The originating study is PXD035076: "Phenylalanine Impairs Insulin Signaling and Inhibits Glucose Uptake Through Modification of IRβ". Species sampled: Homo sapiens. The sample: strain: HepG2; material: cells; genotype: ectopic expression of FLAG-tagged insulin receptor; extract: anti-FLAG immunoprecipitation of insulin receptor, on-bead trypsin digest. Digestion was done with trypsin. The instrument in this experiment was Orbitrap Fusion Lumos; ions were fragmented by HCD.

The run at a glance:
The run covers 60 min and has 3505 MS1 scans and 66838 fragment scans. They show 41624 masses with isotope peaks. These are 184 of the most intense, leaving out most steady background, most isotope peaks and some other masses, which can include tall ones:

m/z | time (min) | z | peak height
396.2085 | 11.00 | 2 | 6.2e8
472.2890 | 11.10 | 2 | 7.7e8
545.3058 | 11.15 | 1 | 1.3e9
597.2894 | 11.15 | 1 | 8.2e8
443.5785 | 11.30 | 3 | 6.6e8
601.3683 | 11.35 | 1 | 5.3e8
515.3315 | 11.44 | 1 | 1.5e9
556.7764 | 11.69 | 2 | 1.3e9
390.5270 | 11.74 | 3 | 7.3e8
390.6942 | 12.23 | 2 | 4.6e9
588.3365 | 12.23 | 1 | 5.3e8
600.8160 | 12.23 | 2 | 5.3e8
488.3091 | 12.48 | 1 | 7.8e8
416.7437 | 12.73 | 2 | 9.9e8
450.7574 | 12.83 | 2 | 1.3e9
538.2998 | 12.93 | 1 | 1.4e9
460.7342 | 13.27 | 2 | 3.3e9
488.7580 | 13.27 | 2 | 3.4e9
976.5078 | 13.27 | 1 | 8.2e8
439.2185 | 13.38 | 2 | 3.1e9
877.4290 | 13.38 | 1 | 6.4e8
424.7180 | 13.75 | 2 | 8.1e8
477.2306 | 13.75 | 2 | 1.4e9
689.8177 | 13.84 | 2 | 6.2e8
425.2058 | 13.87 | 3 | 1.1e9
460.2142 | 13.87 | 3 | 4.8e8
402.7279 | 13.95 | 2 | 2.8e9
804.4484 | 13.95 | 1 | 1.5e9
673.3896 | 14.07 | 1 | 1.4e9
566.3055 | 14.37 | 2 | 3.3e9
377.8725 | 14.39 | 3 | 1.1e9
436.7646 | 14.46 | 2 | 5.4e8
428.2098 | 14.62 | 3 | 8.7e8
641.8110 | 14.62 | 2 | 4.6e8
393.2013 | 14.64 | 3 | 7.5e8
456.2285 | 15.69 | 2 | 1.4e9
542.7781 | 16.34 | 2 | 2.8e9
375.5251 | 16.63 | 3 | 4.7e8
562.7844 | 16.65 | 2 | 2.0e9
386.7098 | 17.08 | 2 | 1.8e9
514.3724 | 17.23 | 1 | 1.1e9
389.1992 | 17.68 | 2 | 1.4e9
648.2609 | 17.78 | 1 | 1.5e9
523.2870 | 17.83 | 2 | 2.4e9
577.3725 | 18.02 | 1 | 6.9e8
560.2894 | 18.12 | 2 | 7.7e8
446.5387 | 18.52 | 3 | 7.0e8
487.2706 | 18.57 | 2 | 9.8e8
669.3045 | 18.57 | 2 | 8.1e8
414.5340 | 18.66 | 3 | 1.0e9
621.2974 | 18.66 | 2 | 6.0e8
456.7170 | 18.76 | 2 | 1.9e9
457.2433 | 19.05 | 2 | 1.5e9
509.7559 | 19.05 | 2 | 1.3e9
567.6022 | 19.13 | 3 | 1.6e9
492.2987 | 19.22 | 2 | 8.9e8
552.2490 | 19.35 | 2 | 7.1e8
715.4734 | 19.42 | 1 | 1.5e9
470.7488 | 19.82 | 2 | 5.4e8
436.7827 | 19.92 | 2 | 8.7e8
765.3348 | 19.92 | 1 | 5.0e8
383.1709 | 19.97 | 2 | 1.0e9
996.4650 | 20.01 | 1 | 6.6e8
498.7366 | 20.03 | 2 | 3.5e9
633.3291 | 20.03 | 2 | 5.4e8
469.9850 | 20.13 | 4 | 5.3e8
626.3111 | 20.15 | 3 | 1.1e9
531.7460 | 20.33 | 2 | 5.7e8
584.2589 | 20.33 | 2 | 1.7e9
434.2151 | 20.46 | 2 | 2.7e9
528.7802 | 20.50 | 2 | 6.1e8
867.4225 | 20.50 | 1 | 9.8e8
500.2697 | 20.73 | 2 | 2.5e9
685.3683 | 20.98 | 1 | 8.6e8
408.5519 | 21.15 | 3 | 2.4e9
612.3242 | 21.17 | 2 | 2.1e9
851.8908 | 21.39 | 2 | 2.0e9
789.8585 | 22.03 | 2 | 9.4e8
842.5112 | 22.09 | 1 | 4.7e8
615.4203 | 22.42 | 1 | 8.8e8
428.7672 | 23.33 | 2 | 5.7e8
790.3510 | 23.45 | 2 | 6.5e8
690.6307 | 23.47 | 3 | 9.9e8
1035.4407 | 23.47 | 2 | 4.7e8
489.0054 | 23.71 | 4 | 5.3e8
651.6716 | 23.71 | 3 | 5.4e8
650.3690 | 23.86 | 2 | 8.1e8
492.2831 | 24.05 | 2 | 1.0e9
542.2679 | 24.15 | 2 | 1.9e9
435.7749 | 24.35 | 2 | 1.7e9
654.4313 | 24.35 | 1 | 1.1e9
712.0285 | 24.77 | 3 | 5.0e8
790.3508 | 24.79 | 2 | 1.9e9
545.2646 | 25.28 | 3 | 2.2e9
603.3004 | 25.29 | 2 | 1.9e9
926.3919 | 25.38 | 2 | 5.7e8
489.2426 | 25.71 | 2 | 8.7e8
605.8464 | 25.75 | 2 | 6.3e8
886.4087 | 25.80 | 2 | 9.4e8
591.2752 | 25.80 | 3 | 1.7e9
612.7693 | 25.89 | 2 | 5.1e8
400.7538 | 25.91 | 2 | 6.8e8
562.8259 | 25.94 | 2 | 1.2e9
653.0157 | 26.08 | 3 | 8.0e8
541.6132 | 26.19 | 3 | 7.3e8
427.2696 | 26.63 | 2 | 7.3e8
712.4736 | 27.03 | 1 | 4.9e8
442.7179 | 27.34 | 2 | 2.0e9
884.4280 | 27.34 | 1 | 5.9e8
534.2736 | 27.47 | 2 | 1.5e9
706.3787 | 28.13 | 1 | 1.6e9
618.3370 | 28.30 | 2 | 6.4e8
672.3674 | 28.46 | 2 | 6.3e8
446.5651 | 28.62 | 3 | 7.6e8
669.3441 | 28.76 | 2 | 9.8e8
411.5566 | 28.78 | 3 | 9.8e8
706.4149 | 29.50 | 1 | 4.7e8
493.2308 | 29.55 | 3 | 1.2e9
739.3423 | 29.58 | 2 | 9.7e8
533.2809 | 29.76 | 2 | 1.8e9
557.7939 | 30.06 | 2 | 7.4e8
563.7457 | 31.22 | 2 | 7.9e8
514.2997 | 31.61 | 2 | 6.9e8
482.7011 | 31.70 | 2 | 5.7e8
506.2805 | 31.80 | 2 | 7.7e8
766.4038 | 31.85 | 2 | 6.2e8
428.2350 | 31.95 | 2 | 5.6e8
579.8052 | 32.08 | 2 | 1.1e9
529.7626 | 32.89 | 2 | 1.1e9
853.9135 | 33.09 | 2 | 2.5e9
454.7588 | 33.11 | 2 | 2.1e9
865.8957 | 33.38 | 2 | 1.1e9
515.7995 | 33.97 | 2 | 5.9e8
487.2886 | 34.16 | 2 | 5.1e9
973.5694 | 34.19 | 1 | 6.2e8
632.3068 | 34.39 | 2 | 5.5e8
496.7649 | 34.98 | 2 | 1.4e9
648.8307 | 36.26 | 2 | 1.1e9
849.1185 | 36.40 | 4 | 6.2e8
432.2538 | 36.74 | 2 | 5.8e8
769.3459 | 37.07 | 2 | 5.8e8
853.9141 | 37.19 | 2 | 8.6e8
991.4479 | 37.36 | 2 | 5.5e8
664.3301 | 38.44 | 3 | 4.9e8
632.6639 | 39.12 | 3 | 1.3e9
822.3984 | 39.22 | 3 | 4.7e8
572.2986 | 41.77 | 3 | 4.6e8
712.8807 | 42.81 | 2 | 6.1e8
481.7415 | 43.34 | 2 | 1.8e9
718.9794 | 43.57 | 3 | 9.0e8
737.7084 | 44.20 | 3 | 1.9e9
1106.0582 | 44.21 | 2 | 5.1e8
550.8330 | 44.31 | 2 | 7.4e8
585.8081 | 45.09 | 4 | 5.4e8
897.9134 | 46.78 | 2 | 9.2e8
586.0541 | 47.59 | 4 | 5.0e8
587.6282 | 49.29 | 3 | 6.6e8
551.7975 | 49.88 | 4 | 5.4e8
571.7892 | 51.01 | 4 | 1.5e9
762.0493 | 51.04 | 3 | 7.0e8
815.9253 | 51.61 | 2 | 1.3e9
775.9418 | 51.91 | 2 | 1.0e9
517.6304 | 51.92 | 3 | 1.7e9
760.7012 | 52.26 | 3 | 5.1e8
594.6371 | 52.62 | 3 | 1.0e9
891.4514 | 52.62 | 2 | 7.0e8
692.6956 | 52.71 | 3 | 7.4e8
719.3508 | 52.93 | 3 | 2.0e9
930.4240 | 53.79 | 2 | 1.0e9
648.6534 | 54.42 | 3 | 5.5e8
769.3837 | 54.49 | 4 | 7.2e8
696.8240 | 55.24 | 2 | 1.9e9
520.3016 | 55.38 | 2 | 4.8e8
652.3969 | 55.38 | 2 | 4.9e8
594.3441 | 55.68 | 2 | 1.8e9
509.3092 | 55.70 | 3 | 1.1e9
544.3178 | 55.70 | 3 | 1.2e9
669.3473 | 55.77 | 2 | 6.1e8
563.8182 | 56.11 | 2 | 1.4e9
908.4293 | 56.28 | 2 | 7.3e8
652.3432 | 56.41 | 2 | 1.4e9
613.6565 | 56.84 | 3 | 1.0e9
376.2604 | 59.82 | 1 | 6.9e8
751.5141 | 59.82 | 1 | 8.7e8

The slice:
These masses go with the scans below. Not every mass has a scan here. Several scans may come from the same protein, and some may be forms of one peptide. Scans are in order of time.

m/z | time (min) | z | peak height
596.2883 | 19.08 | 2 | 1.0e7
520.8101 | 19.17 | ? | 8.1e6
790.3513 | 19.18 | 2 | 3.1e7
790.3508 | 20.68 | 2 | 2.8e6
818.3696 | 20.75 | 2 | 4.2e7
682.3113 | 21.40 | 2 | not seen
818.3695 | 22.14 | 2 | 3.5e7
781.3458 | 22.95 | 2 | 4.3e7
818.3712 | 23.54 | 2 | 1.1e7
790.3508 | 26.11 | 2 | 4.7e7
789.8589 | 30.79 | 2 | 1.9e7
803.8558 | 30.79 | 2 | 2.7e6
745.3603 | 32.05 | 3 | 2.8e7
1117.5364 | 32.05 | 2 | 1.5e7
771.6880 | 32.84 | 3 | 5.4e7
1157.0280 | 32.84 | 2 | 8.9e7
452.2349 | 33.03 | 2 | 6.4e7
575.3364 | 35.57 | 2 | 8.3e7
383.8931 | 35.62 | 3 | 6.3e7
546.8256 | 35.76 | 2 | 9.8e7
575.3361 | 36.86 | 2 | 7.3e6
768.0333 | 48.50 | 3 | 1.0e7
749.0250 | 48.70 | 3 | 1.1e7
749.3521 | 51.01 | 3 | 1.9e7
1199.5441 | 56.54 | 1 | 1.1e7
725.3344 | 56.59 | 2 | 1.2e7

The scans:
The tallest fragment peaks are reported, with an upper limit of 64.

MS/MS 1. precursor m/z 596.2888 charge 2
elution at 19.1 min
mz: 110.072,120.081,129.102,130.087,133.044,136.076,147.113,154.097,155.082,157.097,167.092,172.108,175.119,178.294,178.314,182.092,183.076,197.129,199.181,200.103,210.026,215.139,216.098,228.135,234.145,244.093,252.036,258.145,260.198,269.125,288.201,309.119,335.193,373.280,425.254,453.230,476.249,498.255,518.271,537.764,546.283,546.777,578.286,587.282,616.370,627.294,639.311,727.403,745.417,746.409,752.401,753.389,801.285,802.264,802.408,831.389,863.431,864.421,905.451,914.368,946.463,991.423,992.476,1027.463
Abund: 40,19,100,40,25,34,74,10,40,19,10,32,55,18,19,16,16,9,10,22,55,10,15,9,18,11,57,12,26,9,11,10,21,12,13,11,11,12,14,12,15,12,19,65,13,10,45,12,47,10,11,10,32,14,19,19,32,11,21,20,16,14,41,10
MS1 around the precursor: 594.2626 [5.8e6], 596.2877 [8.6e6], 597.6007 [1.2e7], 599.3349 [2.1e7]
Explained peaks: 147.113 y1 +K, 260.198 y2 +L, 373.280 y3 +L, 616.370 y5 +NE, 745.417 y6 +E, 905.451 y7 +C[Carbamidomethyl], 453.230 y7(2+), 992.476 y8 +S, 200.103 b2 +QA, 129.102 y1-H2O, 130.087 y1-NH3, 727.403 y6-H2O, 182.092 b2-H2O, 183.076 b2-NH3, 269.125 b3-H2O, 801.285 b7-H2O, 802.264 b7-NH3, 914.368 b8-H2O, 1027.463 b9-H2O, 172.108 a2, 587.282 parent-H2O(2+), 133.044 immonium C(cam)
Top candidate: QASC[Carbamidomethyl]ENELLK 99%

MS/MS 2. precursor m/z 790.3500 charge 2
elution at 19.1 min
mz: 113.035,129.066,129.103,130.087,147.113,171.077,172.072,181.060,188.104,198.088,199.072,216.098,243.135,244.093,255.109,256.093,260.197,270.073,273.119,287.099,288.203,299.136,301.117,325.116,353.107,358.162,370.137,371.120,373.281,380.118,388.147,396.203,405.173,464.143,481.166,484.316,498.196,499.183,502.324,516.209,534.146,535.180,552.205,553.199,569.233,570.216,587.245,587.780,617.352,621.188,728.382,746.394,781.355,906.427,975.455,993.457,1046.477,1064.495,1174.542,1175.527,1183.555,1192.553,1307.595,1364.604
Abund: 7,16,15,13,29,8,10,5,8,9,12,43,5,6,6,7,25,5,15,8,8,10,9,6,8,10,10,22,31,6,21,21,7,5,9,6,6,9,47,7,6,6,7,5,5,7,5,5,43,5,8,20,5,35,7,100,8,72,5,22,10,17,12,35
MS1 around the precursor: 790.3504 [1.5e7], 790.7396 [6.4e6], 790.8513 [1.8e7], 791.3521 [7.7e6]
Against scan 1, this peptide measures about 388.12 Da heavier. Recurring here: that scan's y1, y2 and y3.
Explained peaks: 147.113 y1 +K, 260.197 y2 +L, 373.281 y3 +L, 502.324 y4 +E, 617.352 y5 +N[Deamidated], 746.394 y6 +E, 906.427 y7 +C[Carbamidomethyl], 993.457 y8 +S, 1064.495 y9 +A, 1192.553 y10 +Q, 1364.604 y12 +GD, 216.098 b2 +TN, 273.119 b3 +G, 388.147 b4 +D, 516.209 b5 +Q, 587.245 b6 +A, 129.103 y1-H2O, 130.087 y1-NH3, 484.316 y4-H2O, 728.382 y6-H2O, 975.455 y8-H2O, 1046.477 y9-H2O, 1174.542 y10-H2O, 1175.527 y10-NH3, 587.780 y10-H2O(2+), 198.088 b2-H2O, 199.072 b2-NH3, 255.109 b3-H2O, 256.093 b3-NH3, 370.137 b4-H2O, 371.120 b4-NH3, 498.196 b5-H2O, 499.183 b5-NH3, 569.233 b6-H2O, 570.216 b6-NH3, 188.104 a2, 172.072 int(NG), 243.135 int(EL), 244.093 int(DQ), 287.099 int(NGD), 301.117 int(GDQ), 358.162 int(N[Deamidated]EL)
Top candidate: TNGDQASC[Carbamidomethyl]EN[Deamidated]ELLK 99%

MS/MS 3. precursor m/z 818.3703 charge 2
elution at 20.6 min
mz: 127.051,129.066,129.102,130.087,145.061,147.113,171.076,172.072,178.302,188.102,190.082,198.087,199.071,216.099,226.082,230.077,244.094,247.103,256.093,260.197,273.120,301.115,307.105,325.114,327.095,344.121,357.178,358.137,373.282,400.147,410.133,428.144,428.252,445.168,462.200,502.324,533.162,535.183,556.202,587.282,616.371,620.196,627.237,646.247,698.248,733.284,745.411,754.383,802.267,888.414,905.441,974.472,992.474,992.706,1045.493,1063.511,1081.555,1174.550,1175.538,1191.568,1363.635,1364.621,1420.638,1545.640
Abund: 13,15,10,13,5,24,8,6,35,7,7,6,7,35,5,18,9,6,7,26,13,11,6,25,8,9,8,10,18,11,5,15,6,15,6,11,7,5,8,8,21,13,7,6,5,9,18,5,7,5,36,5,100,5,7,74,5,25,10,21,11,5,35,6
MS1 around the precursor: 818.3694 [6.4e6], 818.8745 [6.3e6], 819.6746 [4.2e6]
Compared with scan 2, this peptide measures about 56.04 Da heavier. The peaks in common include that scan's b2, b3, y1, y2, y3 and y4. Moved by the same mass: scan 2's y12 to 1420.638.
Explained peaks: 147.113 y1 +K, 260.197 y2 +L, 373.282 y3 +L, 502.324 y4 +E, 616.371 y5 +N, 745.411 y6 +E, 905.441 y7 +C[Carbamidomethyl], 992.474 y8 +S, 1063.511 y9 +A, 1191.568 y10 +Q, 1420.638 y12 +GD[Carbamidomethyl], 216.099 b2 +TN, 273.120 b3 +G, 445.168 b4 +D[Carbamidomethyl], 129.102 y1-H2O, 130.087 y1-NH3, 888.414 y7-NH3, 1045.493 y9-H2O, 1174.550 y10-NH3, 587.282 y10-H2O(2+), 198.087 b2-H2O, 199.071 b2-NH3, 256.093 b3-NH3, 428.144 b4-NH3, 556.202 b5-NH3, 627.237 b6-NH3, 188.102 a2, 172.072 int(NG), 226.082 int(EN-H2O), 230.077 int(GD[Carbamidomethyl]), 244.094 int(EN), 301.115 int(D[Carbamidomethyl]Q), 344.121 int(NGD[Carbamidomethyl]), 357.178 int(NEL), 358.137 int(GD[Carbamidomethyl]Q)
Top candidate: TNGD[Carbamidomethyl]QASC[Carbamidomethyl]ENELLK 90%

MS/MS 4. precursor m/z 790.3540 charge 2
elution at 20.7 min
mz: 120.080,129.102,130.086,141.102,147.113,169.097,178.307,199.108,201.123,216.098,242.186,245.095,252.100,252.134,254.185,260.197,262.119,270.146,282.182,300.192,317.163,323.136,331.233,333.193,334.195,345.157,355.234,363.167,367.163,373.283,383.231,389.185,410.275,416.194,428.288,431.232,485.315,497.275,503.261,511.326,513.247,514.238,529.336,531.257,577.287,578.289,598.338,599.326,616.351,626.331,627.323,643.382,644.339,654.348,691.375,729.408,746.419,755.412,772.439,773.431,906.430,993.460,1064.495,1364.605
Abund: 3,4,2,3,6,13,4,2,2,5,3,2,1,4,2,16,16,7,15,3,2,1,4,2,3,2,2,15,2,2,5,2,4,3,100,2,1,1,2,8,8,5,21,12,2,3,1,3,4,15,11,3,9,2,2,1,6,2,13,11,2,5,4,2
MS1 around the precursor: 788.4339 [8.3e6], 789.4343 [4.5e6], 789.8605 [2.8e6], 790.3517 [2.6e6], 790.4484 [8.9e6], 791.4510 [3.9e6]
Same precursor as scan 2, but 2 min later. The peaks in common include scan 2's b2, y1, y2, y3, y7, y8, y9 and y12.
Explained peaks: 147.113 y1 +K, 260.197 y2 +L, 373.283 y3 +L, 906.430 y7, 993.460 y8 +S, 1064.495 y9 +A, 1364.605 y12 +GDQ, 216.098 b2 +TN, 129.102 y1-H2O, 130.086 y1-NH3, 242.186 y2-H2O
Top candidate: TNGDQASC[Carbamidomethyl]EN[Deamidated]ELLK 85%

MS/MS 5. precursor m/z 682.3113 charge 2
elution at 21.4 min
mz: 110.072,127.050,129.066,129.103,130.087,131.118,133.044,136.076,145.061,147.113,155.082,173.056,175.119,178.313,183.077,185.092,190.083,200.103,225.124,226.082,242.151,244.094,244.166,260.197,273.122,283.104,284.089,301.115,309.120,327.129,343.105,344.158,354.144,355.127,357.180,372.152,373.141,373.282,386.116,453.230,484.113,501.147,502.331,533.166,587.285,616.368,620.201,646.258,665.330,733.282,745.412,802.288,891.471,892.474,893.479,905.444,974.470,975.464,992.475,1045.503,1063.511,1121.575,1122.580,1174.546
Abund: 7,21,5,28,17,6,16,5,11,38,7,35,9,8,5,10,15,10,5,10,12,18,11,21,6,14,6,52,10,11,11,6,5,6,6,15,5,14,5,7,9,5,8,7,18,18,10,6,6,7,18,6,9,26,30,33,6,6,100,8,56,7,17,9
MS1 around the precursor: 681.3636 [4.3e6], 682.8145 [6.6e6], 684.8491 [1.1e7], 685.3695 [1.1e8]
Compared with scan 1, this peptide measures about 172.04 Da heavier. Shared peaks include scan 1's y1, y2, y3, y5, y6, y7 and y8. Moved by the same mass: scan 1's b2 to 372.152 (b4 here).
Explained peaks: 147.113 y1 +K, 260.197 y2 +L, 373.282 y3 +L, 616.368 y5 +NE, 745.412 y6 +E, 905.444 y7 +C[Carbamidomethyl], 992.475 y8 +S, 1063.511 y9 +A, 173.056 b2 +GD, 301.115 b3 +Q, 372.152 b4 +A, 129.103 y1-H2O, 130.087 y1-NH3, 974.470 y8-H2O, 1045.503 y9-H2O, 1174.546 y10-NH3, 587.285 y10-H2O(2+), 283.104 b3-H2O, 284.089 b3-NH3, 354.144 b4-H2O, 355.127 b4-NH3, 145.061 a2, 273.122 a3, 344.158 a4, 200.103 int(QA), 244.094 int(DQ), 357.180 int(NEL), 533.166 int(C[Carbamidomethyl]ENE), 133.044 immonium C(cam)
Top candidate: GDQASC[Carbamidomethyl]ENELLK 99%

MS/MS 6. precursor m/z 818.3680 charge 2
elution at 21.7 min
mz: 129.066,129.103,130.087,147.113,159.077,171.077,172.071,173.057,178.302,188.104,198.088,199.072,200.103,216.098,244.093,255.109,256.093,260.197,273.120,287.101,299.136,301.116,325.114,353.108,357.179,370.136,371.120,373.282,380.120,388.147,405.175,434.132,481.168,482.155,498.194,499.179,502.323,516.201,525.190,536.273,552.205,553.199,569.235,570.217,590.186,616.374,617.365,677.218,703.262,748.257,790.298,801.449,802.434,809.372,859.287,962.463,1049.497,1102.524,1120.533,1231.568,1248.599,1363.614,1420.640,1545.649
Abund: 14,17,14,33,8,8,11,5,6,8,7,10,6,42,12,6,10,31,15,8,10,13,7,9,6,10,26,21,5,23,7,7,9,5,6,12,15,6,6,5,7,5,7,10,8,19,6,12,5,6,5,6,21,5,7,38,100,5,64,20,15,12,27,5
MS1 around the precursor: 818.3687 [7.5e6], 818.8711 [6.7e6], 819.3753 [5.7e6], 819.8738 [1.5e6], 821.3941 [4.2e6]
The same precursor as scan 3. A modification may sit on another residue here, which would move the fragments between the two sites. Recurring here: scan 3's b2, b3, y1, y2, y3, y4 and y12.
Explained peaks: 147.113 y1 +K, 260.197 y2 +L, 373.282 y3 +L, 502.323 y4 +E, 802.434 y6 +E[Carbamidomethyl]N, 962.463 y7 +C[Carbamidomethyl], 1049.497 y8 +S, 1120.533 y9 +A, 1248.599 y10 +Q, 1363.614 y11 +D, 1420.640 y12 +G, 216.098 b2 +TN, 273.120 b3 +G, 388.147 b4 +D, 516.201 b5 +Q, 129.103 y1-H2O, 130.087 y1-NH3, 1102.524 y9-H2O, 1231.568 y10-NH3, 198.088 b2-H2O, 199.072 b2-NH3, 255.109 b3-H2O, 256.093 b3-NH3, 370.136 b4-H2O, 371.120 b4-NH3, 498.194 b5-H2O, 499.179 b5-NH3, 569.235 b6-H2O, 570.217 b6-NH3, 188.104 a2, 159.077 int(AS), 172.071 int(NG), 173.057 int(GD), 200.103 int(QA), 244.093 int(DQ), 287.101 int(NGD), 301.116 int(E[Carbamidomethyl]N), 357.179 int(NEL), 434.132 int(SC[Carbamidomethyl]E[Carbamidomethyl]), 590.186 int(C[Carbamidomethyl]E[Carbamidomethyl]NE)
Top candidate: TNGDQASC[Carbamidomethyl]E[Carbamidomethyl]NELLK 75%

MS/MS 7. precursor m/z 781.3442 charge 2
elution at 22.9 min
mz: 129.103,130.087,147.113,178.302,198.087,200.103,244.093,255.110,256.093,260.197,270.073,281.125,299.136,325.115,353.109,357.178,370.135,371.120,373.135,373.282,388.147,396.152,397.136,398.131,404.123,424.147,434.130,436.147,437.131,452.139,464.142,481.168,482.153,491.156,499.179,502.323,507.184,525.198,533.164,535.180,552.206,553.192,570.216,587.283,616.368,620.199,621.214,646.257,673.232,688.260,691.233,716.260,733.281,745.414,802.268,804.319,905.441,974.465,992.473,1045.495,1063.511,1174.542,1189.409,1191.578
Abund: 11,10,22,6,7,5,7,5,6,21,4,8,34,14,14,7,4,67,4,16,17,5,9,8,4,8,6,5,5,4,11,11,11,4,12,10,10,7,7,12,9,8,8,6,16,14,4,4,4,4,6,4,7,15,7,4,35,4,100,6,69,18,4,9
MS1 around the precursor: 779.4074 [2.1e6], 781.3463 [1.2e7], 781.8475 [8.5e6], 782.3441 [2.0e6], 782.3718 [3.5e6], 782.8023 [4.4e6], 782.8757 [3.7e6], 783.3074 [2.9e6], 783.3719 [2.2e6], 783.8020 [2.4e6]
Against scan 3, this peptide measures about 74.05 Da lighter. The peaks in common include that scan's y2, y3, y4, y5, y6, y7, y8 and y9.
Explained peaks: 147.113 y1 +K, 260.197 y2 +L, 373.282 y3 +L, 502.323 y4 +E, 616.368 y5 +N, 745.414 y6 +E, 905.441 y7 +C[Carbamidomethyl], 992.473 y8 +S, 1063.511 y9 +A, 1174.542 y10 +Q[Ammonia-loss], 388.147 b4, 499.179 b5 +Q[Ammonia-loss], 570.216 b6 +A, 1189.409 b11, 129.103 y1-H2O, 130.087 y1-NH3, 974.465 y8-H2O, 1045.495 y9-H2O, 198.087 b2-H2O, 255.110 b3-H2O, 256.093 b3-NH3, 370.135 b4-H2O, 371.120 b4-NH3, 481.168 b5-H2O, 482.153 b5-NH3, 552.206 b6-H2O, 553.192 b6-NH3, 244.093 int(EN), 357.178 int(NEL), 373.135 int(ENE), 398.131 int(NGDQ[Ammonia-loss]), 404.123 int(C[Carbamidomethyl]EN), 491.156 int(SC[Carbamidomethyl]EN), 533.164 int(C[Carbamidomethyl]ENE)
Top candidate: TNGDQ[Ammonia-loss]ASC[Carbamidomethyl]ENELLK 55%; or TN[Ammonia-loss]GDQASC[Carbamidomethyl]ENELLK 15%
The fragments leave the site open.

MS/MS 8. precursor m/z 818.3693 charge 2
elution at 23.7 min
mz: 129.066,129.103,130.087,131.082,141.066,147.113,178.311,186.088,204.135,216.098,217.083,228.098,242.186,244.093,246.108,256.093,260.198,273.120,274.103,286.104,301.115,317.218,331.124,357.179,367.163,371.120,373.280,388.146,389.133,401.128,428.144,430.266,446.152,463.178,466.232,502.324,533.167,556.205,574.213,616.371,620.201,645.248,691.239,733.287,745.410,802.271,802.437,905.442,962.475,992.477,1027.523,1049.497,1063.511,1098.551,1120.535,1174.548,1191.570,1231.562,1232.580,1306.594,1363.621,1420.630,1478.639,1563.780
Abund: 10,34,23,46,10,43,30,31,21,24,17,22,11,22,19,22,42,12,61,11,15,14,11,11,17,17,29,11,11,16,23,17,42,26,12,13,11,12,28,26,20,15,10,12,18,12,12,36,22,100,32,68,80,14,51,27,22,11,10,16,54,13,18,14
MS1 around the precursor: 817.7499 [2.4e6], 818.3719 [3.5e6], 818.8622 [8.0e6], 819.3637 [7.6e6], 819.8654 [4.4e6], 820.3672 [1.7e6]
The same precursor as scan 3, but 3 min later. The peaks in common include scan 3's y4, y5, y6, y7, y8, y9, y10 and y12.
Explained peaks: 147.113 y1 +K, 260.198 y2 +L, 373.280 y3 +L, 502.324 y4 +E, 616.371 y5 +N, 745.410 y6 +E, 905.442 y7 +C[Carbamidomethyl], 992.477 y8 +S, 1063.511 y9 +A, 1191.570 y10 +Q, 1363.621 y11 +D[Carbamidomethyl], 1420.630 y12 +G, 216.098 b2 +TN, 273.120 b3 +G, 129.103 y1-H2O, 130.087 y1-NH3, 242.186 y2-H2O, 1174.548 y10-NH3, 256.093 b3-NH3, 428.144 b4-NH3, 556.205 b5-NH3, 357.179 int(NEL), 533.167 int(C[Carbamidomethyl]ENE)
Top candidate: TNGD[Carbamidomethyl]QASC[Carbamidomethyl]ENELLK 50%

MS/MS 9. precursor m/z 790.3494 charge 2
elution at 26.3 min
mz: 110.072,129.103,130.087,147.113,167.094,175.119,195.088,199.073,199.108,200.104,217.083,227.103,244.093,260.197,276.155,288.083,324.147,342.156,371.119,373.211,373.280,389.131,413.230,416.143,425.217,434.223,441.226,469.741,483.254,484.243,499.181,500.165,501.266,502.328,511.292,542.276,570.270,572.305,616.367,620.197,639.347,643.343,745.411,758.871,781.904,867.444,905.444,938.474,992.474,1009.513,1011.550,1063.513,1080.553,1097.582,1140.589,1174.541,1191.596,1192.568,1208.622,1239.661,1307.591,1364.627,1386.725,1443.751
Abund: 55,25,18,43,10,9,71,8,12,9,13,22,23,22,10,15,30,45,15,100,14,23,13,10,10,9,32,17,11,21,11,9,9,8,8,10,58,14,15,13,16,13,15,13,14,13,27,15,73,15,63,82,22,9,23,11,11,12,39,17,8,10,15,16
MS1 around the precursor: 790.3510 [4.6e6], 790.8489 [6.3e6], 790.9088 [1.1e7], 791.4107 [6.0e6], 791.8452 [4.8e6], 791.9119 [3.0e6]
Same precursor as scan 2, but 7 min later. A modification may sit on another residue here, which would move the fragments between the two sites. Recurring here: scan 2's y1, y2, y3 and y4.
Explained peaks: 147.113 y1 +K, 260.197 y2 +L, 373.280 y3 +L, 502.328 y4 +E, 616.367 y5 +N, 745.411 y6 +E, 905.444 y7 +C[Carbamidomethyl], 992.474 y8 +S, 1063.513 y9 +A, 217.083 b2 +TN[Deamidated], 389.131 b4 +GD, 129.103 y1-H2O, 130.087 y1-NH3, 1174.541 y10-NH3, 199.073 b2-H2O, 371.119 b4-H2O, 499.181 b5-H2O, 500.165 b5-NH3, 288.083 int(N[Deamidated]GD), 416.143 int(N[Deamidated]GDQ)
Top candidate: TN[Deamidated]GDQASC[Carbamidomethyl]ENELLK 99%

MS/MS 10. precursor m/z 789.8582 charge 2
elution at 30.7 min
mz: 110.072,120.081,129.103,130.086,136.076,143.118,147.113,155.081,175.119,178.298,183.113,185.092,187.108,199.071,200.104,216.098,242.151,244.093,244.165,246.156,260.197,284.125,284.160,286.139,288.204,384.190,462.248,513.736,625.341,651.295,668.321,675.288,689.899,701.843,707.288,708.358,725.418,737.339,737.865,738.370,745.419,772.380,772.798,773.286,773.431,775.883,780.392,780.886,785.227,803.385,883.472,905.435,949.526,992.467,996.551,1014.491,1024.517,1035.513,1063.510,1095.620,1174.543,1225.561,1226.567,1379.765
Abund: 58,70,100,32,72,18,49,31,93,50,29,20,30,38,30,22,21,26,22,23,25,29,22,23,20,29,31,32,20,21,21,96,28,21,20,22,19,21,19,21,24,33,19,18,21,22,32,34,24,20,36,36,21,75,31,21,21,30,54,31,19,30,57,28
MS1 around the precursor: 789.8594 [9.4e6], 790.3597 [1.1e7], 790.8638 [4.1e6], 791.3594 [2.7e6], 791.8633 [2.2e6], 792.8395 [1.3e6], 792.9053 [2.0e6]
Against scan 3, this peptide measures about 57.02 Da lighter. The peaks in common include scan 3's b2, y1, y2, y6, y7, y8 and y9.
Explained peaks: 147.113 y1 +K, 260.197 y2 +L, 745.419 y6, 905.435 y7 +C[Carbamidomethyl], 992.467 y8 +S, 1063.510 y9 +A, 216.098 b2 +TN, 129.103 y1-H2O, 130.086 y1-NH3, 1174.543 y10-NH3, 199.071 b2-NH3
Top candidate: TNGDQASC[Carbamidomethyl]ENELLK 99%

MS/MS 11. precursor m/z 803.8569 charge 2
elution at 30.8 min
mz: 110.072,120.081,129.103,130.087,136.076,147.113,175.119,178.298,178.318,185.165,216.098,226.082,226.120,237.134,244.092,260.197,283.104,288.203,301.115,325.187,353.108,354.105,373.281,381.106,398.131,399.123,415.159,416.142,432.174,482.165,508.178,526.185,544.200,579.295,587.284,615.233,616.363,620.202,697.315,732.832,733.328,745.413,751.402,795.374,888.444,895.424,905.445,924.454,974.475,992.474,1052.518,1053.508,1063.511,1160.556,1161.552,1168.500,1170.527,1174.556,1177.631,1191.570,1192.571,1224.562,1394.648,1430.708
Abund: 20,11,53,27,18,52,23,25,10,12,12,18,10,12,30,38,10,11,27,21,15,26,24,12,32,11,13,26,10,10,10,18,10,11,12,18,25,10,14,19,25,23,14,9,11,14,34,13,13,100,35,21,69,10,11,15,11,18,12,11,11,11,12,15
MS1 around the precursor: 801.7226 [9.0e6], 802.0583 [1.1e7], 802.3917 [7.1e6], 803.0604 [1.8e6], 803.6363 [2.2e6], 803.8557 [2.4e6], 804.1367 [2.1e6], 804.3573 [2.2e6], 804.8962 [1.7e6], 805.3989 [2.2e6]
Relative to scan 10, this peptide measures about 28.00 Da heavier. Shared peaks include scan 10's y1, y2, y6, y7, y8 and y9. Moved by the same mass: scan 10's b2 to 244.092.
Explained peaks: 147.113 y1 +K, 260.197 y2 +L, 373.281 y3 +L, 616.363 y5 +NE, 745.413 y6 +E, 905.445 y7 +C[Carbamidomethyl], 992.474 y8 +S, 1063.511 y9 +A, 1191.570 y10 +Q, 244.092 b2 +[Formyl]-TN, 301.115 b3 +G, 416.142 b4 +D, 544.200 b5 +Q, 615.233 b6 +A, 129.103 y1-H2O, 130.087 y1-NH3, 587.284 y10-H2O(2+), 226.082 b2-H2O, 283.104 b3-H2O, 398.131 b4-H2O, 526.185 b5-H2O, 216.098 a2, 415.159 int(NGDQ), 1192.571 y10 iso1
Top candidate: [Formyl]-TNGDQASC[Carbamidomethyl]ENELLK 90%

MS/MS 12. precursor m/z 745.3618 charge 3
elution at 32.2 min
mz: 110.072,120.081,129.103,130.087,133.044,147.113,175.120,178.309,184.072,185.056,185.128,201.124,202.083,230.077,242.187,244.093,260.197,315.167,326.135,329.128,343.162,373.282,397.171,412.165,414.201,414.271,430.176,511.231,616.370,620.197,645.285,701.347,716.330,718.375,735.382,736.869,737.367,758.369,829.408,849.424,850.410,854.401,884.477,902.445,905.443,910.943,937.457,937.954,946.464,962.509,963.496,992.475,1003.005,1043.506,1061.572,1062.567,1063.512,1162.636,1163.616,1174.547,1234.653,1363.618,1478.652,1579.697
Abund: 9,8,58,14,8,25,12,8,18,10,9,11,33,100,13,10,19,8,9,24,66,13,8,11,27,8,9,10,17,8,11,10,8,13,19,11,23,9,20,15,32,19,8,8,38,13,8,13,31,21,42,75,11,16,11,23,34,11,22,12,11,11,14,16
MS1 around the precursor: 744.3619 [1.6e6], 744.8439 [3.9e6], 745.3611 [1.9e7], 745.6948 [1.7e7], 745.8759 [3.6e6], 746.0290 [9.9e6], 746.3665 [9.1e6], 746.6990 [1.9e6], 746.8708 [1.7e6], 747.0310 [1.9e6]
Compared with scan 4, this peptide measures about 654.37 Da heavier. Shared peaks include scan 4's y1, y2 and y3.
Explained peaks: 147.113 y1 +K, 260.197 y2 +L, 373.282 y3 +L, 616.370 y5 +NE, 905.443 y7 +C[Carbamidomethyl]E, 992.475 y8 +S, 1063.512 y9 +A, 1363.618 y12 +GDQ, 1478.652 y13 +N[Deamidated], 1579.697 y14 +T, 854.401 y15(2+) +K, 910.943 y16(2+) +L, 946.464 y17(2+) +A, 1003.005 y18(2+) +I, 230.077 b2 +ND, 343.162 b3 +I, 414.201 b4 +A, 1043.506 b10, 129.103 y1-H2O, 130.087 y1-NH3, 242.187 y2-H2O, 1174.547 y10-NH3, 645.285 y11-NH3(2+), 937.457 y17-H2O(2+), 937.954 y17-NH3(2+), 326.135 b3-NH3, 397.171 b4-NH3, 202.083 a2, 315.167 a3, 185.128 int(IA), 244.093 int(DQ), 414.271 int(ALKT), 133.044 immonium C(cam)
Top candidate: NDIALKTN[Deamidated]GDQASC[Carbamidomethyl]ENELLK 98%

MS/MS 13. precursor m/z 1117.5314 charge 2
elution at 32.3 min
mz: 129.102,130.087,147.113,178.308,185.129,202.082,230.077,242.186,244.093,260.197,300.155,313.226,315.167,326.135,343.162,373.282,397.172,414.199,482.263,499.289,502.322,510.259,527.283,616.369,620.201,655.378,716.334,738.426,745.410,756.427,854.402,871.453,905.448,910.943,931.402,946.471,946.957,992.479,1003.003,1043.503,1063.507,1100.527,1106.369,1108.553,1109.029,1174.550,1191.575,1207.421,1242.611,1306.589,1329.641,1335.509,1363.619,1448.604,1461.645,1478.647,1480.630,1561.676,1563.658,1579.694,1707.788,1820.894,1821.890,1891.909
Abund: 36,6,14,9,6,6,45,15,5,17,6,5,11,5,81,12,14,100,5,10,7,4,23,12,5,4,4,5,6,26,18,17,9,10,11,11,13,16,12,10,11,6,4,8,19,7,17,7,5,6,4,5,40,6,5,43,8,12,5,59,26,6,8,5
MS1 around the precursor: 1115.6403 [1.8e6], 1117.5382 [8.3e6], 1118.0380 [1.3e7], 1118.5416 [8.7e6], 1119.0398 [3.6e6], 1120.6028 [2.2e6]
Same neutral mass as scan 12, at another charge and at about the same time. Shared peaks include scan 12's y8, y9, y12, y13, y14, y15(2+), y16(2+) and y18(2+).
Explained peaks: 147.113 y1 +K, 260.197 y2 +L, 373.282 y3 +L, 502.322 y4 +E, 616.369 y5 +N, 745.410 y6 +E, 905.448 y7 +C[Carbamidomethyl], 992.479 y8 +S, 1063.507 y9 +A, 1191.575 y10 +Q, 1306.589 y11 +D, 1363.619 y12 +G, 1478.647 y13 +N[Deamidated], 1579.694 y14 +T, 1707.788 y15 +K, 854.402 y15(2+), 910.943 y16(2+) +L, 1891.909 y17 +A, 1003.003 y18(2+) +I, 230.077 b2 +ND, 343.162 b3 +I, 414.199 b4 +A, 527.283 b5 +L, 655.378 b6 +K, 756.427 b7 +T, 871.453 b8 +N[Deamidated], 1043.503 b10 +GD, 1242.611 b12 +QA, 1329.641 b13 +S, 931.402 b17(2+), 129.102 y1-H2O, 130.087 y1-NH3, 242.186 y2-H2O, 1174.550 y10-NH3, 1561.676 y14-H2O, 326.135 b3-NH3, 397.172 b4-NH3, 510.259 b5-NH3, 202.082 a2, 315.167 a3, 499.289 a5, 1109.029 parent-NH3(2+), 185.129 int(IA), 244.093 int(DQ), 300.155 int(DIA), 313.226 int(ALK)
Top candidate: NDIALKTN[Deamidated]GDQASC[Carbamidomethyl]ENELLK 99%

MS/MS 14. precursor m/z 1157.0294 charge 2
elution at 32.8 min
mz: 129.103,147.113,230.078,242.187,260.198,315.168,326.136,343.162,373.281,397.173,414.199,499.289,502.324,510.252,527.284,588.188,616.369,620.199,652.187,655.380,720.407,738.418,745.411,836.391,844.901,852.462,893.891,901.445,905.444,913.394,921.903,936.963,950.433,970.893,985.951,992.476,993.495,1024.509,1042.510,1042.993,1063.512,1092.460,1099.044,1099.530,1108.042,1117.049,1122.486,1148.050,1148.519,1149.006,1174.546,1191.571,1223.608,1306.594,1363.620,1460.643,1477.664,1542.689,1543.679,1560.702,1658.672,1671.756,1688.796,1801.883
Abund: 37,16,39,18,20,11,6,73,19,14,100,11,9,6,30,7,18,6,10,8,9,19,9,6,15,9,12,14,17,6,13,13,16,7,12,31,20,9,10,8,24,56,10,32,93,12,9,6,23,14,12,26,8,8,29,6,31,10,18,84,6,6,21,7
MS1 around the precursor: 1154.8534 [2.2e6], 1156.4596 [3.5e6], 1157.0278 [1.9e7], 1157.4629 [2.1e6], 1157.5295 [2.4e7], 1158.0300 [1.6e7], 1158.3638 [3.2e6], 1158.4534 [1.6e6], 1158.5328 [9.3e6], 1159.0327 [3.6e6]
Compared with scan 12, the neutral mass is about 78.98 Da heavier. Recurring here: scan 12's y1, y2, y3, y5, y7, y8, y9 and y12. Shifted by that mass, divided by the ion's charge: scan 12's b10 to 1122.486, y14 to 1658.672, y15(2+) to 893.891, y17(2+) to 985.951.
Explained peaks: 147.113 y1 +K, 260.198 y2 +L, 373.281 y3 +L, 502.324 y4 +E, 616.369 y5 +N, 745.411 y6 +E, 905.444 y7 +C[Carbamidomethyl], 992.476 y8 +S, 1063.512 y9 +A, 1191.571 y10 +Q, 1306.594 y11 +D, 1363.620 y12 +G, 1477.664 y13 +N, 1658.672 y14 +T[Phospho], 893.891 y15(2+) +K, 985.951 y17(2+) +AL, 230.078 b2 +ND, 343.162 b3 +I, 414.199 b4 +A, 527.284 b5 +L, 655.380 b6 +K, 836.391 b7 +T[Phospho], 950.433 b8 +N, 1122.486 b10 +GD, 970.893 b17(2+), 129.103 y1-H2O, 242.187 y2-H2O, 1174.546 y10-NH3, 1460.643 y13-NH3, 1560.702 y14-H3PO4, 1688.796 y15-H3PO4, 844.901 y15-H3PO4(2+), 1801.883 y16-H3PO4, 901.445 y16-H3PO4(2+), 936.963 y17-H3PO4(2+), 993.495 y18-H3PO4(2+), 326.136 b3-NH3, 397.173 b4-NH3, 738.418 b7-H3PO4, 852.462 b8-H3PO4, 1024.509 b10-H3PO4, 1223.608 b12-H3PO4, 921.903 b17-H3PO4(2+), 315.168 a3, 499.289 a5, 1108.042 parent-H3PO4(2+), 1148.519 parent-NH3(2+)
Top candidate: NDIALKT[Phospho]NGDQASC[Carbamidomethyl]ENELLK 99%

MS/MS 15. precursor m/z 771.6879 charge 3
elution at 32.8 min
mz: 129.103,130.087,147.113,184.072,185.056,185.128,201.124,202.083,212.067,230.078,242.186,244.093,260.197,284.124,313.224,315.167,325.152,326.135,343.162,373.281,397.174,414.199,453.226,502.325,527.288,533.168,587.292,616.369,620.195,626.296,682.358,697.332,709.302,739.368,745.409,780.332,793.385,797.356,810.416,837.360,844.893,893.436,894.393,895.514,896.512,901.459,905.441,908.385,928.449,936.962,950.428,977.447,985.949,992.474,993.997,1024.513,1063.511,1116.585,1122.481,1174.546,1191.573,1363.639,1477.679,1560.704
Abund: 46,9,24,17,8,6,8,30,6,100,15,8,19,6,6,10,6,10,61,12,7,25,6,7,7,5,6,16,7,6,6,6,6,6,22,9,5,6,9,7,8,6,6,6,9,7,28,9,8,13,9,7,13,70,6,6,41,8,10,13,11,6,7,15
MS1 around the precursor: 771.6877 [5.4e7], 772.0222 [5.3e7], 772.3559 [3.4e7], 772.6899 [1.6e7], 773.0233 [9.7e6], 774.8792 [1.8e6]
The same neutral mass as scan 14, in a different charge state and at about the same time. Recurring here: that scan's y4, y5, y6, y7, y8, y9, y10 and y17(2+).
Explained peaks: 147.113 y1 +K, 260.197 y2 +L, 373.281 y3 +L, 502.325 y4 +E, 616.369 y5 +N, 745.409 y6 +E, 905.441 y7 +C[Carbamidomethyl], 453.226 y7(2+), 992.474 y8 +S, 1063.511 y9 +A, 1191.573 y10 +Q, 985.949 y17(2+), 230.078 b2 +ND, 343.162 b3 +I, 414.199 b4 +A, 527.288 b5 +L, 950.428 b8 +KT[Phospho]N, 1122.481 b10 +GD, 129.103 y1-H2O, 130.087 y1-NH3, 242.186 y2-H2O, 1174.546 y10-NH3, 1560.704 y14-H3PO4, 844.893 y15-H3PO4(2+), 936.962 y17-H3PO4(2+), 212.067 b2-H2O, 325.152 b3-H2O, 326.135 b3-NH3, 397.174 b4-NH3, 1024.513 b10-H3PO4, 202.083 a2, 315.167 a3, 185.128 int(IA), 244.093 int(DQ), 313.224 int(ALK), 533.168 int(C[Carbamidomethyl]ENE)
Top candidate: NDIALKT[Phospho]NGDQASC[Carbamidomethyl]ENELLK 95%

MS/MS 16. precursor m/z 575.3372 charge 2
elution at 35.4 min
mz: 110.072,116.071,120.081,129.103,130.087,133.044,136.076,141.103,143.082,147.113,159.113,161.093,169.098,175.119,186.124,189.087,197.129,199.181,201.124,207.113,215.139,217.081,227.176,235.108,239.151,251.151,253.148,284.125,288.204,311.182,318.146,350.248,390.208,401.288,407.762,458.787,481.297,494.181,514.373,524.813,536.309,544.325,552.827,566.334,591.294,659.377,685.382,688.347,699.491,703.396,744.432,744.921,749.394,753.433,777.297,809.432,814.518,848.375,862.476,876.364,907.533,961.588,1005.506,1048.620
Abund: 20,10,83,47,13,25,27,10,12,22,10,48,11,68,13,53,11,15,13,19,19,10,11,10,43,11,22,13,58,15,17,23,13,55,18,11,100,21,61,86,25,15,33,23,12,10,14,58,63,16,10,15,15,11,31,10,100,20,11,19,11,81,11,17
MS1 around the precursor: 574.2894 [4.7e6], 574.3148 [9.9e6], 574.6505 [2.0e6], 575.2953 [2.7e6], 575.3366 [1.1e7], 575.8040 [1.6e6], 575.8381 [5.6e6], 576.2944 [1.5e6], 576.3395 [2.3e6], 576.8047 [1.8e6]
Explained peaks: 175.119 y1 +R, 288.204 y2 +L, 401.288 y3 +L, 514.373 y4 +I, 699.491 y5 +K[Carbamidomethyl], 350.248 y5(2+), 814.518 y6 +D, 407.762 y6(2+), 961.588 y7 +F, 481.297 y7(2+), 1048.620 y8 +S, 524.813 y8(2+), 189.087 b2 +TS, 862.476 b7, 318.146 b3-H2O, 161.093 a2, 566.334 parent-H2O(2+), 199.181 int(IL-CO), 207.113 int(SF-CO), 227.176 int(IL), 235.108 int(SF), 120.081 immonium F
Top candidate: TSFDK[Carbamidomethyl]ILLR 90%

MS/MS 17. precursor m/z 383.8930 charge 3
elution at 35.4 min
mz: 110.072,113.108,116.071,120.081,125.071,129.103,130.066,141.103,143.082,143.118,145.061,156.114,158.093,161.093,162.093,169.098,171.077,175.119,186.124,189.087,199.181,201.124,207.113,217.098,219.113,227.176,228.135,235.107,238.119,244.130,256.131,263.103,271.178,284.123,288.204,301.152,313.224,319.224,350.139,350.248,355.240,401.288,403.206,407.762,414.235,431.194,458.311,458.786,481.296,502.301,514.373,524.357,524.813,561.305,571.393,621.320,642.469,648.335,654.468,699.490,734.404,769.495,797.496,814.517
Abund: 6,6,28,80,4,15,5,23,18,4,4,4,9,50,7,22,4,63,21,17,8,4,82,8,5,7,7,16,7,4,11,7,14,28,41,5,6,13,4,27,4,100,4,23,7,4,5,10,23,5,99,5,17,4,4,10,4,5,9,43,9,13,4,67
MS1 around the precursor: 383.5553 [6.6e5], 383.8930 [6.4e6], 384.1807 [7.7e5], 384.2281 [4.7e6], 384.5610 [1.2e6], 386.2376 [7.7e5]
The same neutral mass as scan 16, in a different charge state and at about the same time. Recurring here: that scan's y3, y4, y5, y5(2+), y6, y6(2+), y7(2+) and y8(2+).
Explained peaks: 175.119 y1 +R, 288.204 y2 +L, 401.288 y3 +L, 514.373 y4 +I, 699.490 y5 +K[Carbamidomethyl], 350.248 y5(2+), 814.517 y6 +D, 407.762 y6(2+), 481.296 y7(2+) +F, 524.813 y8(2+) +S, 189.087 b2 +TS, 158.093 y1-NH3, 271.178 y2-NH3, 797.496 y6-NH3, 171.077 b2-H2O, 161.093 a2, 199.181 int(IL-CO), 207.113 int(SF-CO), 217.098 int(SF-H2O), 227.176 int(IL), 235.107 int(SF), 263.103 int(FD), 301.152 int(DK[Carbamidomethyl]), 414.235 int(DK[Carbamidomethyl]I), 561.305 int(FDK[Carbamidomethyl]I), 120.081 immonium F
Top candidate: TSFDK[Carbamidomethyl]ILLR 70%

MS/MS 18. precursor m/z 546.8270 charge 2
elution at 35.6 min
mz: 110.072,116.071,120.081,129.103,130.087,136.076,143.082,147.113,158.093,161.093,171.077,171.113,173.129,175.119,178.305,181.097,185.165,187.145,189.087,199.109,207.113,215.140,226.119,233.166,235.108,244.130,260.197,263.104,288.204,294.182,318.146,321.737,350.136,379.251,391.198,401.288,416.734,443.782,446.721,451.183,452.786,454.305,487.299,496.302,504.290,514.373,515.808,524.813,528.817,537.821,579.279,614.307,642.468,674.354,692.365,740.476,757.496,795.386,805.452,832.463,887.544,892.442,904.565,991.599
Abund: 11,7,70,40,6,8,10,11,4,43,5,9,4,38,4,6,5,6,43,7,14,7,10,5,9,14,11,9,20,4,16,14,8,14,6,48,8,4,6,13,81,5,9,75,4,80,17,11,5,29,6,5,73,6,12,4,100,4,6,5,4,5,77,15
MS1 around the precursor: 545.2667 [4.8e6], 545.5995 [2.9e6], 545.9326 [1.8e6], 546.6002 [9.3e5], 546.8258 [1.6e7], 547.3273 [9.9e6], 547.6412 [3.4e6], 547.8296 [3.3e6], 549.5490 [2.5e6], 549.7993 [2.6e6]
Against scan 16, the neutral mass is about 57.02 Da lighter. Shared peaks include that scan's b2, y1, y2, y3 and y4. Shifted by that mass, divided by the ion's charge: scan 16's b7 to 805.452, y5 to 642.468, y5(2+) to 321.737, y6 to 757.496, y6(2+) to 379.251.
Explained peaks: 175.119 y1 +R, 288.204 y2 +L, 401.288 y3 +L, 514.373 y4 +I, 642.468 y5 +K, 321.737 y5(2+), 757.496 y6 +D, 379.251 y6(2+), 904.565 y7 +F, 452.786 y7(2+), 991.599 y8 +S, 496.302 y8(2+), 189.087 b2 +TS, 451.183 b4 +FD, 579.279 b5 +K, 692.365 b6 +I, 805.452 b7 +L, 158.093 y1-NH3, 887.544 y7-NH3, 443.782 y7-H2O(2+), 487.299 y8-H2O(2+), 171.077 b2-H2O, 318.146 b3-H2O, 674.354 b6-H2O, 161.093 a2, 537.821 parent-H2O(2+), 207.113 int(SF-CO), 235.108 int(SF), 244.130 int(DK), 263.104 int(FD), 350.136 int(SFD), 391.198 int(FDK), 120.081 immonium F
Top candidate: TSFDKILLR 99%

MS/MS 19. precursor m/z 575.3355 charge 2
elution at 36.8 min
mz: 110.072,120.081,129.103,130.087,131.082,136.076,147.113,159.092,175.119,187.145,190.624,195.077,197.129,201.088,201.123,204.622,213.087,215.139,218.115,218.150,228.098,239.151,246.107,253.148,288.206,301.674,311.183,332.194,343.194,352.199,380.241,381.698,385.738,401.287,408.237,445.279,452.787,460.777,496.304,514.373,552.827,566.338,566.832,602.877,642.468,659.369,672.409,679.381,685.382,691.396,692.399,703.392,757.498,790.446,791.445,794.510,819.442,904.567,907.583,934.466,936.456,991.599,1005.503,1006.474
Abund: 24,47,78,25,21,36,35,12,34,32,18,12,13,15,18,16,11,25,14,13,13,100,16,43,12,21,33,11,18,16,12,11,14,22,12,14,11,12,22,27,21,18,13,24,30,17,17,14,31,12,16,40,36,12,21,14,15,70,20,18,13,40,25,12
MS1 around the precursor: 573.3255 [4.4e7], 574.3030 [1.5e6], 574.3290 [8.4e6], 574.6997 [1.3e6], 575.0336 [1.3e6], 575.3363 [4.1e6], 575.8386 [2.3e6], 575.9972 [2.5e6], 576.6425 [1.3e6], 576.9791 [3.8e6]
Same precursor as scan 16. A modification may sit on another residue here, which would move the fragments between the two sites. Recurring here: that scan's y1, y2, y3 and y4.
Explained peaks: 175.119 y1 +R, 288.206 y2 +L, 401.287 y3 +L, 514.373 y4 +I, 642.468 y5 +K, 757.498 y6 +D, 904.567 y7 +F, 452.787 y7(2+), 991.599 y8 +S, 496.304 y8(2+), 246.107 b2 +[Carbamidomethyl]-TS, 228.098 b2-H2O, 131.082 a1, 218.115 a2, 566.338 parent-H2O(2+), 566.832 parent-NH3(2+), 120.081 immonium F
Top candidate: [Carbamidomethyl]-TSFDKILLR 85%

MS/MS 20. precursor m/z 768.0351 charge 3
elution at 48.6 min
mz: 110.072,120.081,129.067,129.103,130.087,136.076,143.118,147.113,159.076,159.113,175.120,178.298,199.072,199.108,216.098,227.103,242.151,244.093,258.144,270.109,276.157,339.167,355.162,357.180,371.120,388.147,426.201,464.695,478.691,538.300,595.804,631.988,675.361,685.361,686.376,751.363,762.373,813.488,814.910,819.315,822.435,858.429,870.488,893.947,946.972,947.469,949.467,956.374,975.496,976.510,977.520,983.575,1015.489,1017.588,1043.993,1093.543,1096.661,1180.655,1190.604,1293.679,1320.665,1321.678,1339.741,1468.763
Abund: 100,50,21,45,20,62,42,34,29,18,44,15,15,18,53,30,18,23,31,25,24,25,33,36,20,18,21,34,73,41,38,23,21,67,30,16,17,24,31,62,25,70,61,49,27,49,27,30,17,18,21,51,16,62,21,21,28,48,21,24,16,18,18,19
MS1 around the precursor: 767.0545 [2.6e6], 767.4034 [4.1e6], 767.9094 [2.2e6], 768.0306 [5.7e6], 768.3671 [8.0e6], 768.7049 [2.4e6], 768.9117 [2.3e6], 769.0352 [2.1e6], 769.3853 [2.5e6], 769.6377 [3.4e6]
Compared with scan 10, the neutral mass is about 723.38 Da heavier. Recurring here: scan 10's b2. Shifted by that mass: scan 10's y1 to 870.488 (y6 here), y2 to 983.575 (y7 here).
Explained peaks: 175.120 y1 +R, 538.300 y4 +SYI, 870.488 y6 +K[Carbamidomethyl]F, 983.575 y7 +L, 1096.661 y8 +L, 1339.741 y10 +NE, 814.910 y12(2+) +C[Carbamidomethyl]E, 858.429 y13(2+) +S, 893.947 y14(2+) +A, 1015.489 y16(2+) +DQ, 1043.993 y17(2+) +G, 216.098 b2 +TN, 388.147 b4 +GD, 949.467 y15-NH3(2+), 199.072 b2-NH3, 371.120 b4-NH3, 339.167 int(NEL-H2O), 357.180 int(NEL), 120.081 immonium F, 136.076 immonium Y
Top candidate: TNGDQASC[Carbamidomethyl]ENELLK[Carbamidomethyl]FSYIR 75%

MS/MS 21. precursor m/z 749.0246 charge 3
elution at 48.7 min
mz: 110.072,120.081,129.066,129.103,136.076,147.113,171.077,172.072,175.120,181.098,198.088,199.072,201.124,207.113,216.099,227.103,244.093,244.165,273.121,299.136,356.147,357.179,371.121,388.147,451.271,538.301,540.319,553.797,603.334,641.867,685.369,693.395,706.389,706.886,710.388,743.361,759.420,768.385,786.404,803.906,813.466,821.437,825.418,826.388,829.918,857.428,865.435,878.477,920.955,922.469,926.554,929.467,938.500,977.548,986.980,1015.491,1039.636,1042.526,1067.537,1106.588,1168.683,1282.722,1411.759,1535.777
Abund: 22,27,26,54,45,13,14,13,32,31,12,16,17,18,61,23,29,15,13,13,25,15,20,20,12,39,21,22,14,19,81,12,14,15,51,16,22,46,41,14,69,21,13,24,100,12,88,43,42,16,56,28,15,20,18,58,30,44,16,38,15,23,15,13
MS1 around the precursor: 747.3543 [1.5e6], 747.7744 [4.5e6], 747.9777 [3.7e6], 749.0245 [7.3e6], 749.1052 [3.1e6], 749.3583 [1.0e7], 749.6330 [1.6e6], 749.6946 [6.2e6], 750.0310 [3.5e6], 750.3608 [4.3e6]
Compared with scan 10, the neutral mass is about 666.35 Da heavier. The peaks in common include that scan's b2. Shifted by that mass: scan 10's y1 to 813.466 (y6 here), y2 to 926.554 (y7 here), y6 to 1411.759 (y11 here).
Explained peaks: 175.120 y1 +R, 451.271 y3 +YI, 538.301 y4 +S, 685.369 y5 +F, 813.466 y6 +K, 926.554 y7 +L, 1039.636 y8 +L, 1168.683 y9 +E, 1282.722 y10 +N, 641.867 y10(2+), 1411.759 y11 +E, 706.389 y11(2+), 786.404 y12(2+) +C[Carbamidomethyl], 829.918 y13(2+) +S, 865.435 y14(2+) +A, 929.467 y15(2+) +Q, 986.980 y16(2+) +D, 1015.491 y17(2+) +G, 216.099 b2 +TN, 273.121 b3 +G, 388.147 b4 +D, 920.955 y15-NH3(2+), 198.088 b2-H2O, 199.072 b2-NH3, 371.121 b4-NH3, 172.072 int(NG), 244.093 int(DQ), 357.179 int(NEL), 120.081 immonium F, 136.076 immonium Y, 706.886 y11(2+) iso1
Top candidate: TNGDQASC[Carbamidomethyl]ENELLKFSYIR 99%

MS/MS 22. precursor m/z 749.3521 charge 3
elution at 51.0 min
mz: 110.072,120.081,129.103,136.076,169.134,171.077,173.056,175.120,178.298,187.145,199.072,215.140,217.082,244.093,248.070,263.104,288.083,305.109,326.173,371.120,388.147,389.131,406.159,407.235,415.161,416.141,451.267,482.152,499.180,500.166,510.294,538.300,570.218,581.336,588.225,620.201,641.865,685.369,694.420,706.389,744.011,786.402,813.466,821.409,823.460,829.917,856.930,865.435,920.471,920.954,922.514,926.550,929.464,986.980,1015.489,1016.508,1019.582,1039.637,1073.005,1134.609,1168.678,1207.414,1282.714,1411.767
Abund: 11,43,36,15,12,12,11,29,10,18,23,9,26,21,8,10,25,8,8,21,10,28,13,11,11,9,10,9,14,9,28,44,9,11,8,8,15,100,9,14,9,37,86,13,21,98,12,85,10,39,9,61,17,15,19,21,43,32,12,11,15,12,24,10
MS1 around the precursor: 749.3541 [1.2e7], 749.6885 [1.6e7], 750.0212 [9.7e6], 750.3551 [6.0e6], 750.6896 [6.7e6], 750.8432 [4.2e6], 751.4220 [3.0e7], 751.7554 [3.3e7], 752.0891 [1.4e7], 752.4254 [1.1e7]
Against scan 21, this peptide measures about 0.98 Da heavier. Recurring here: scan 21's y11, y11(2+), y12(2+), y13(2+), y14(2+), y15(2+), y16(2+) and y17(2+). Shifted by that mass: scan 21's b2 to 217.082, b4 to 389.131.
Explained peaks: 175.120 y1 +R, 451.267 y3 +YI, 538.300 y4 +S, 685.369 y5 +F, 813.466 y6 +K, 407.235 y6(2+), 926.550 y7 +L, 1039.637 y8 +L, 1168.678 y9 +E, 1282.714 y10 +N, 641.865 y10(2+), 1411.767 y11 +E, 706.389 y11(2+), 786.402 y12(2+) +C[Carbamidomethyl], 829.917 y13(2+) +S, 865.435 y14(2+) +A, 929.464 y15(2+) +Q, 986.980 y16(2+) +D, 1015.489 y17(2+) +G, 1073.005 y18(2+) +N[Deamidated], 217.082 b2 +TN[Deamidated], 389.131 b4 +GD, 588.225 b6 +QA, 1207.414 b11, 821.409 y13-NH3(2+), 856.930 y14-NH3(2+), 920.954 y15-NH3(2+), 199.072 b2-H2O, 371.120 b4-H2O, 499.180 b5-H2O, 500.166 b5-NH3, 570.218 b6-H2O, 173.056 int(N[Deamidated]G), 244.093 int(DQ), 248.070 int(SC[Carbamidomethyl]), 288.083 int(N[Deamidated]GD), 416.141 int(N[Deamidated]GDQ), 120.081 immonium F, 136.076 immonium Y
Top candidate: TN[Deamidated]GDQASC[Carbamidomethyl]ENELLKFSYIR 99%

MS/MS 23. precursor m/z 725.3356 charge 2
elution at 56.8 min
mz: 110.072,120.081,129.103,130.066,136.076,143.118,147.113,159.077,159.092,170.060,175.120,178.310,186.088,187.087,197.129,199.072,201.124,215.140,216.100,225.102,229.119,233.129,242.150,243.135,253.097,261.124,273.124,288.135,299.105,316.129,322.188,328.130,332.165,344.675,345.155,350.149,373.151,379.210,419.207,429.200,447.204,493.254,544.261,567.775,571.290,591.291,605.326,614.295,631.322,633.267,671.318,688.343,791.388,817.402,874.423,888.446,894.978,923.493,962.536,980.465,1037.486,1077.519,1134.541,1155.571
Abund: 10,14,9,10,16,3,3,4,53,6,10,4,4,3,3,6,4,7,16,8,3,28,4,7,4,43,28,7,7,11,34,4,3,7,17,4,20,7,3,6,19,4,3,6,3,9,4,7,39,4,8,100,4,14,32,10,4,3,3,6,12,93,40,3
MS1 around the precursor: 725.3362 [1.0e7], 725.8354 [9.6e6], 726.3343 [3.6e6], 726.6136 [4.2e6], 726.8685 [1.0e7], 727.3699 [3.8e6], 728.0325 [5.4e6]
Explained peaks: 175.120 y1 +R, 322.188 y2 +F, 591.291 y4 +PD[Carbamidomethyl], 688.343 y5 +P, 344.675 y5(2+), 874.423 y6 +W, 1037.486 y7 +Y, 1134.541 y8 +P, 567.775 y8(2+), 316.129 b2 +WE, 671.318 y5-NH3, 429.200 y6-NH3(2+), 288.135 a2, 233.129 int(PY-CO), 261.124 int(PY), 350.149 int(YW), 447.204 int(PYW), 544.261 int(PYWP), 120.081 immonium F, 136.076 immonium Y, 159.092 immonium W
Top candidate: WEPYWPPD[Carbamidomethyl]FR 70%

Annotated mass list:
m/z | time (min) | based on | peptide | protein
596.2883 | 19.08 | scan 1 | QASC[Carbamidomethyl]ENELLK | INSR
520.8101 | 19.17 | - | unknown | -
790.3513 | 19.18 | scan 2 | TNGDQASC[Carbamidomethyl]EN[Deamidated]ELLK | INSR
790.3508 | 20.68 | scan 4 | TNGDQASC[Carbamidomethyl]EN[Deamidated]ELLK | INSR
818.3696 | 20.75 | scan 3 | TNGD[Carbamidomethyl]QASC[Carbamidomethyl]ENELLK | INSR
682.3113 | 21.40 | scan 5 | GDQASC[Carbamidomethyl]ENELLK | INSR
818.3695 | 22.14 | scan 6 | TNGDQASC[Carbamidomethyl]E[Carbamidomethyl]NELLK (uncertain) | INSR, if the peptide is right
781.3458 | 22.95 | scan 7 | TNGDQ[Ammonia-loss]ASC[Carbamidomethyl]ENELLK (uncertain) | INSR, if the peptide is right
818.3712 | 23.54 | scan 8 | TNGD[Carbamidomethyl]QASC[Carbamidomethyl]ENELLK (uncertain) | INSR, if the peptide is right
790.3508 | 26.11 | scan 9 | TN[Deamidated]GDQASC[Carbamidomethyl]ENELLK | INSR
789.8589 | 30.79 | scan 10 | TNGDQASC[Carbamidomethyl]ENELLK | INSR
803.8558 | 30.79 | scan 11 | [Formyl]-TNGDQASC[Carbamidomethyl]ENELLK | INSR
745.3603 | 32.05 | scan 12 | NDIALKTN[Deamidated]GDQASC[Carbamidomethyl]ENELLK | INSR
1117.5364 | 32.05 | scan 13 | NDIALKTN[Deamidated]GDQASC[Carbamidomethyl]ENELLK | INSR
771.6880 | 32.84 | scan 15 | NDIALKT[Phospho]NGDQASC[Carbamidomethyl]ENELLK | INSR
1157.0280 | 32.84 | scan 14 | NDIALKT[Phospho]NGDQASC[Carbamidomethyl]ENELLK | INSR
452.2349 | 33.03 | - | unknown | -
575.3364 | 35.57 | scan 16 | TSFDK[Carbamidomethyl]ILLR | INSR
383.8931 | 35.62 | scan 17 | TSFDK[Carbamidomethyl]ILLR (uncertain) | INSR, if the peptide is right
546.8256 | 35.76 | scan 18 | TSFDKILLR | INSR
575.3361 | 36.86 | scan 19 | [Carbamidomethyl]-TSFDKILLR | INSR
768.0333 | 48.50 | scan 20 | TNGDQASC[Carbamidomethyl]ENELLK[Carbamidomethyl]FSYIR (uncertain) | INSR, if the peptide is right
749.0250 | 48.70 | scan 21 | TNGDQASC[Carbamidomethyl]ENELLKFSYIR | INSR
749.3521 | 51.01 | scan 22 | TN[Deamidated]GDQASC[Carbamidomethyl]ENELLKFSYIR | INSR
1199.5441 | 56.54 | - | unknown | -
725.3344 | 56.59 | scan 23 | WEPYWPPD[Carbamidomethyl]FR (uncertain) | INSR, if the peptide is right

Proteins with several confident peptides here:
- Scans 1, 2, 3, 4, 5, 9, 10, 11, 12, 13, 14, 15, 16, 18, 19, 21 and 22: 6 peptides of Insulin receptor (INSR, P06213). These scans cover residues 482-515 of its 1382 residues. Scans 6, 7, 8, 17, 20 and 23 may belong here too.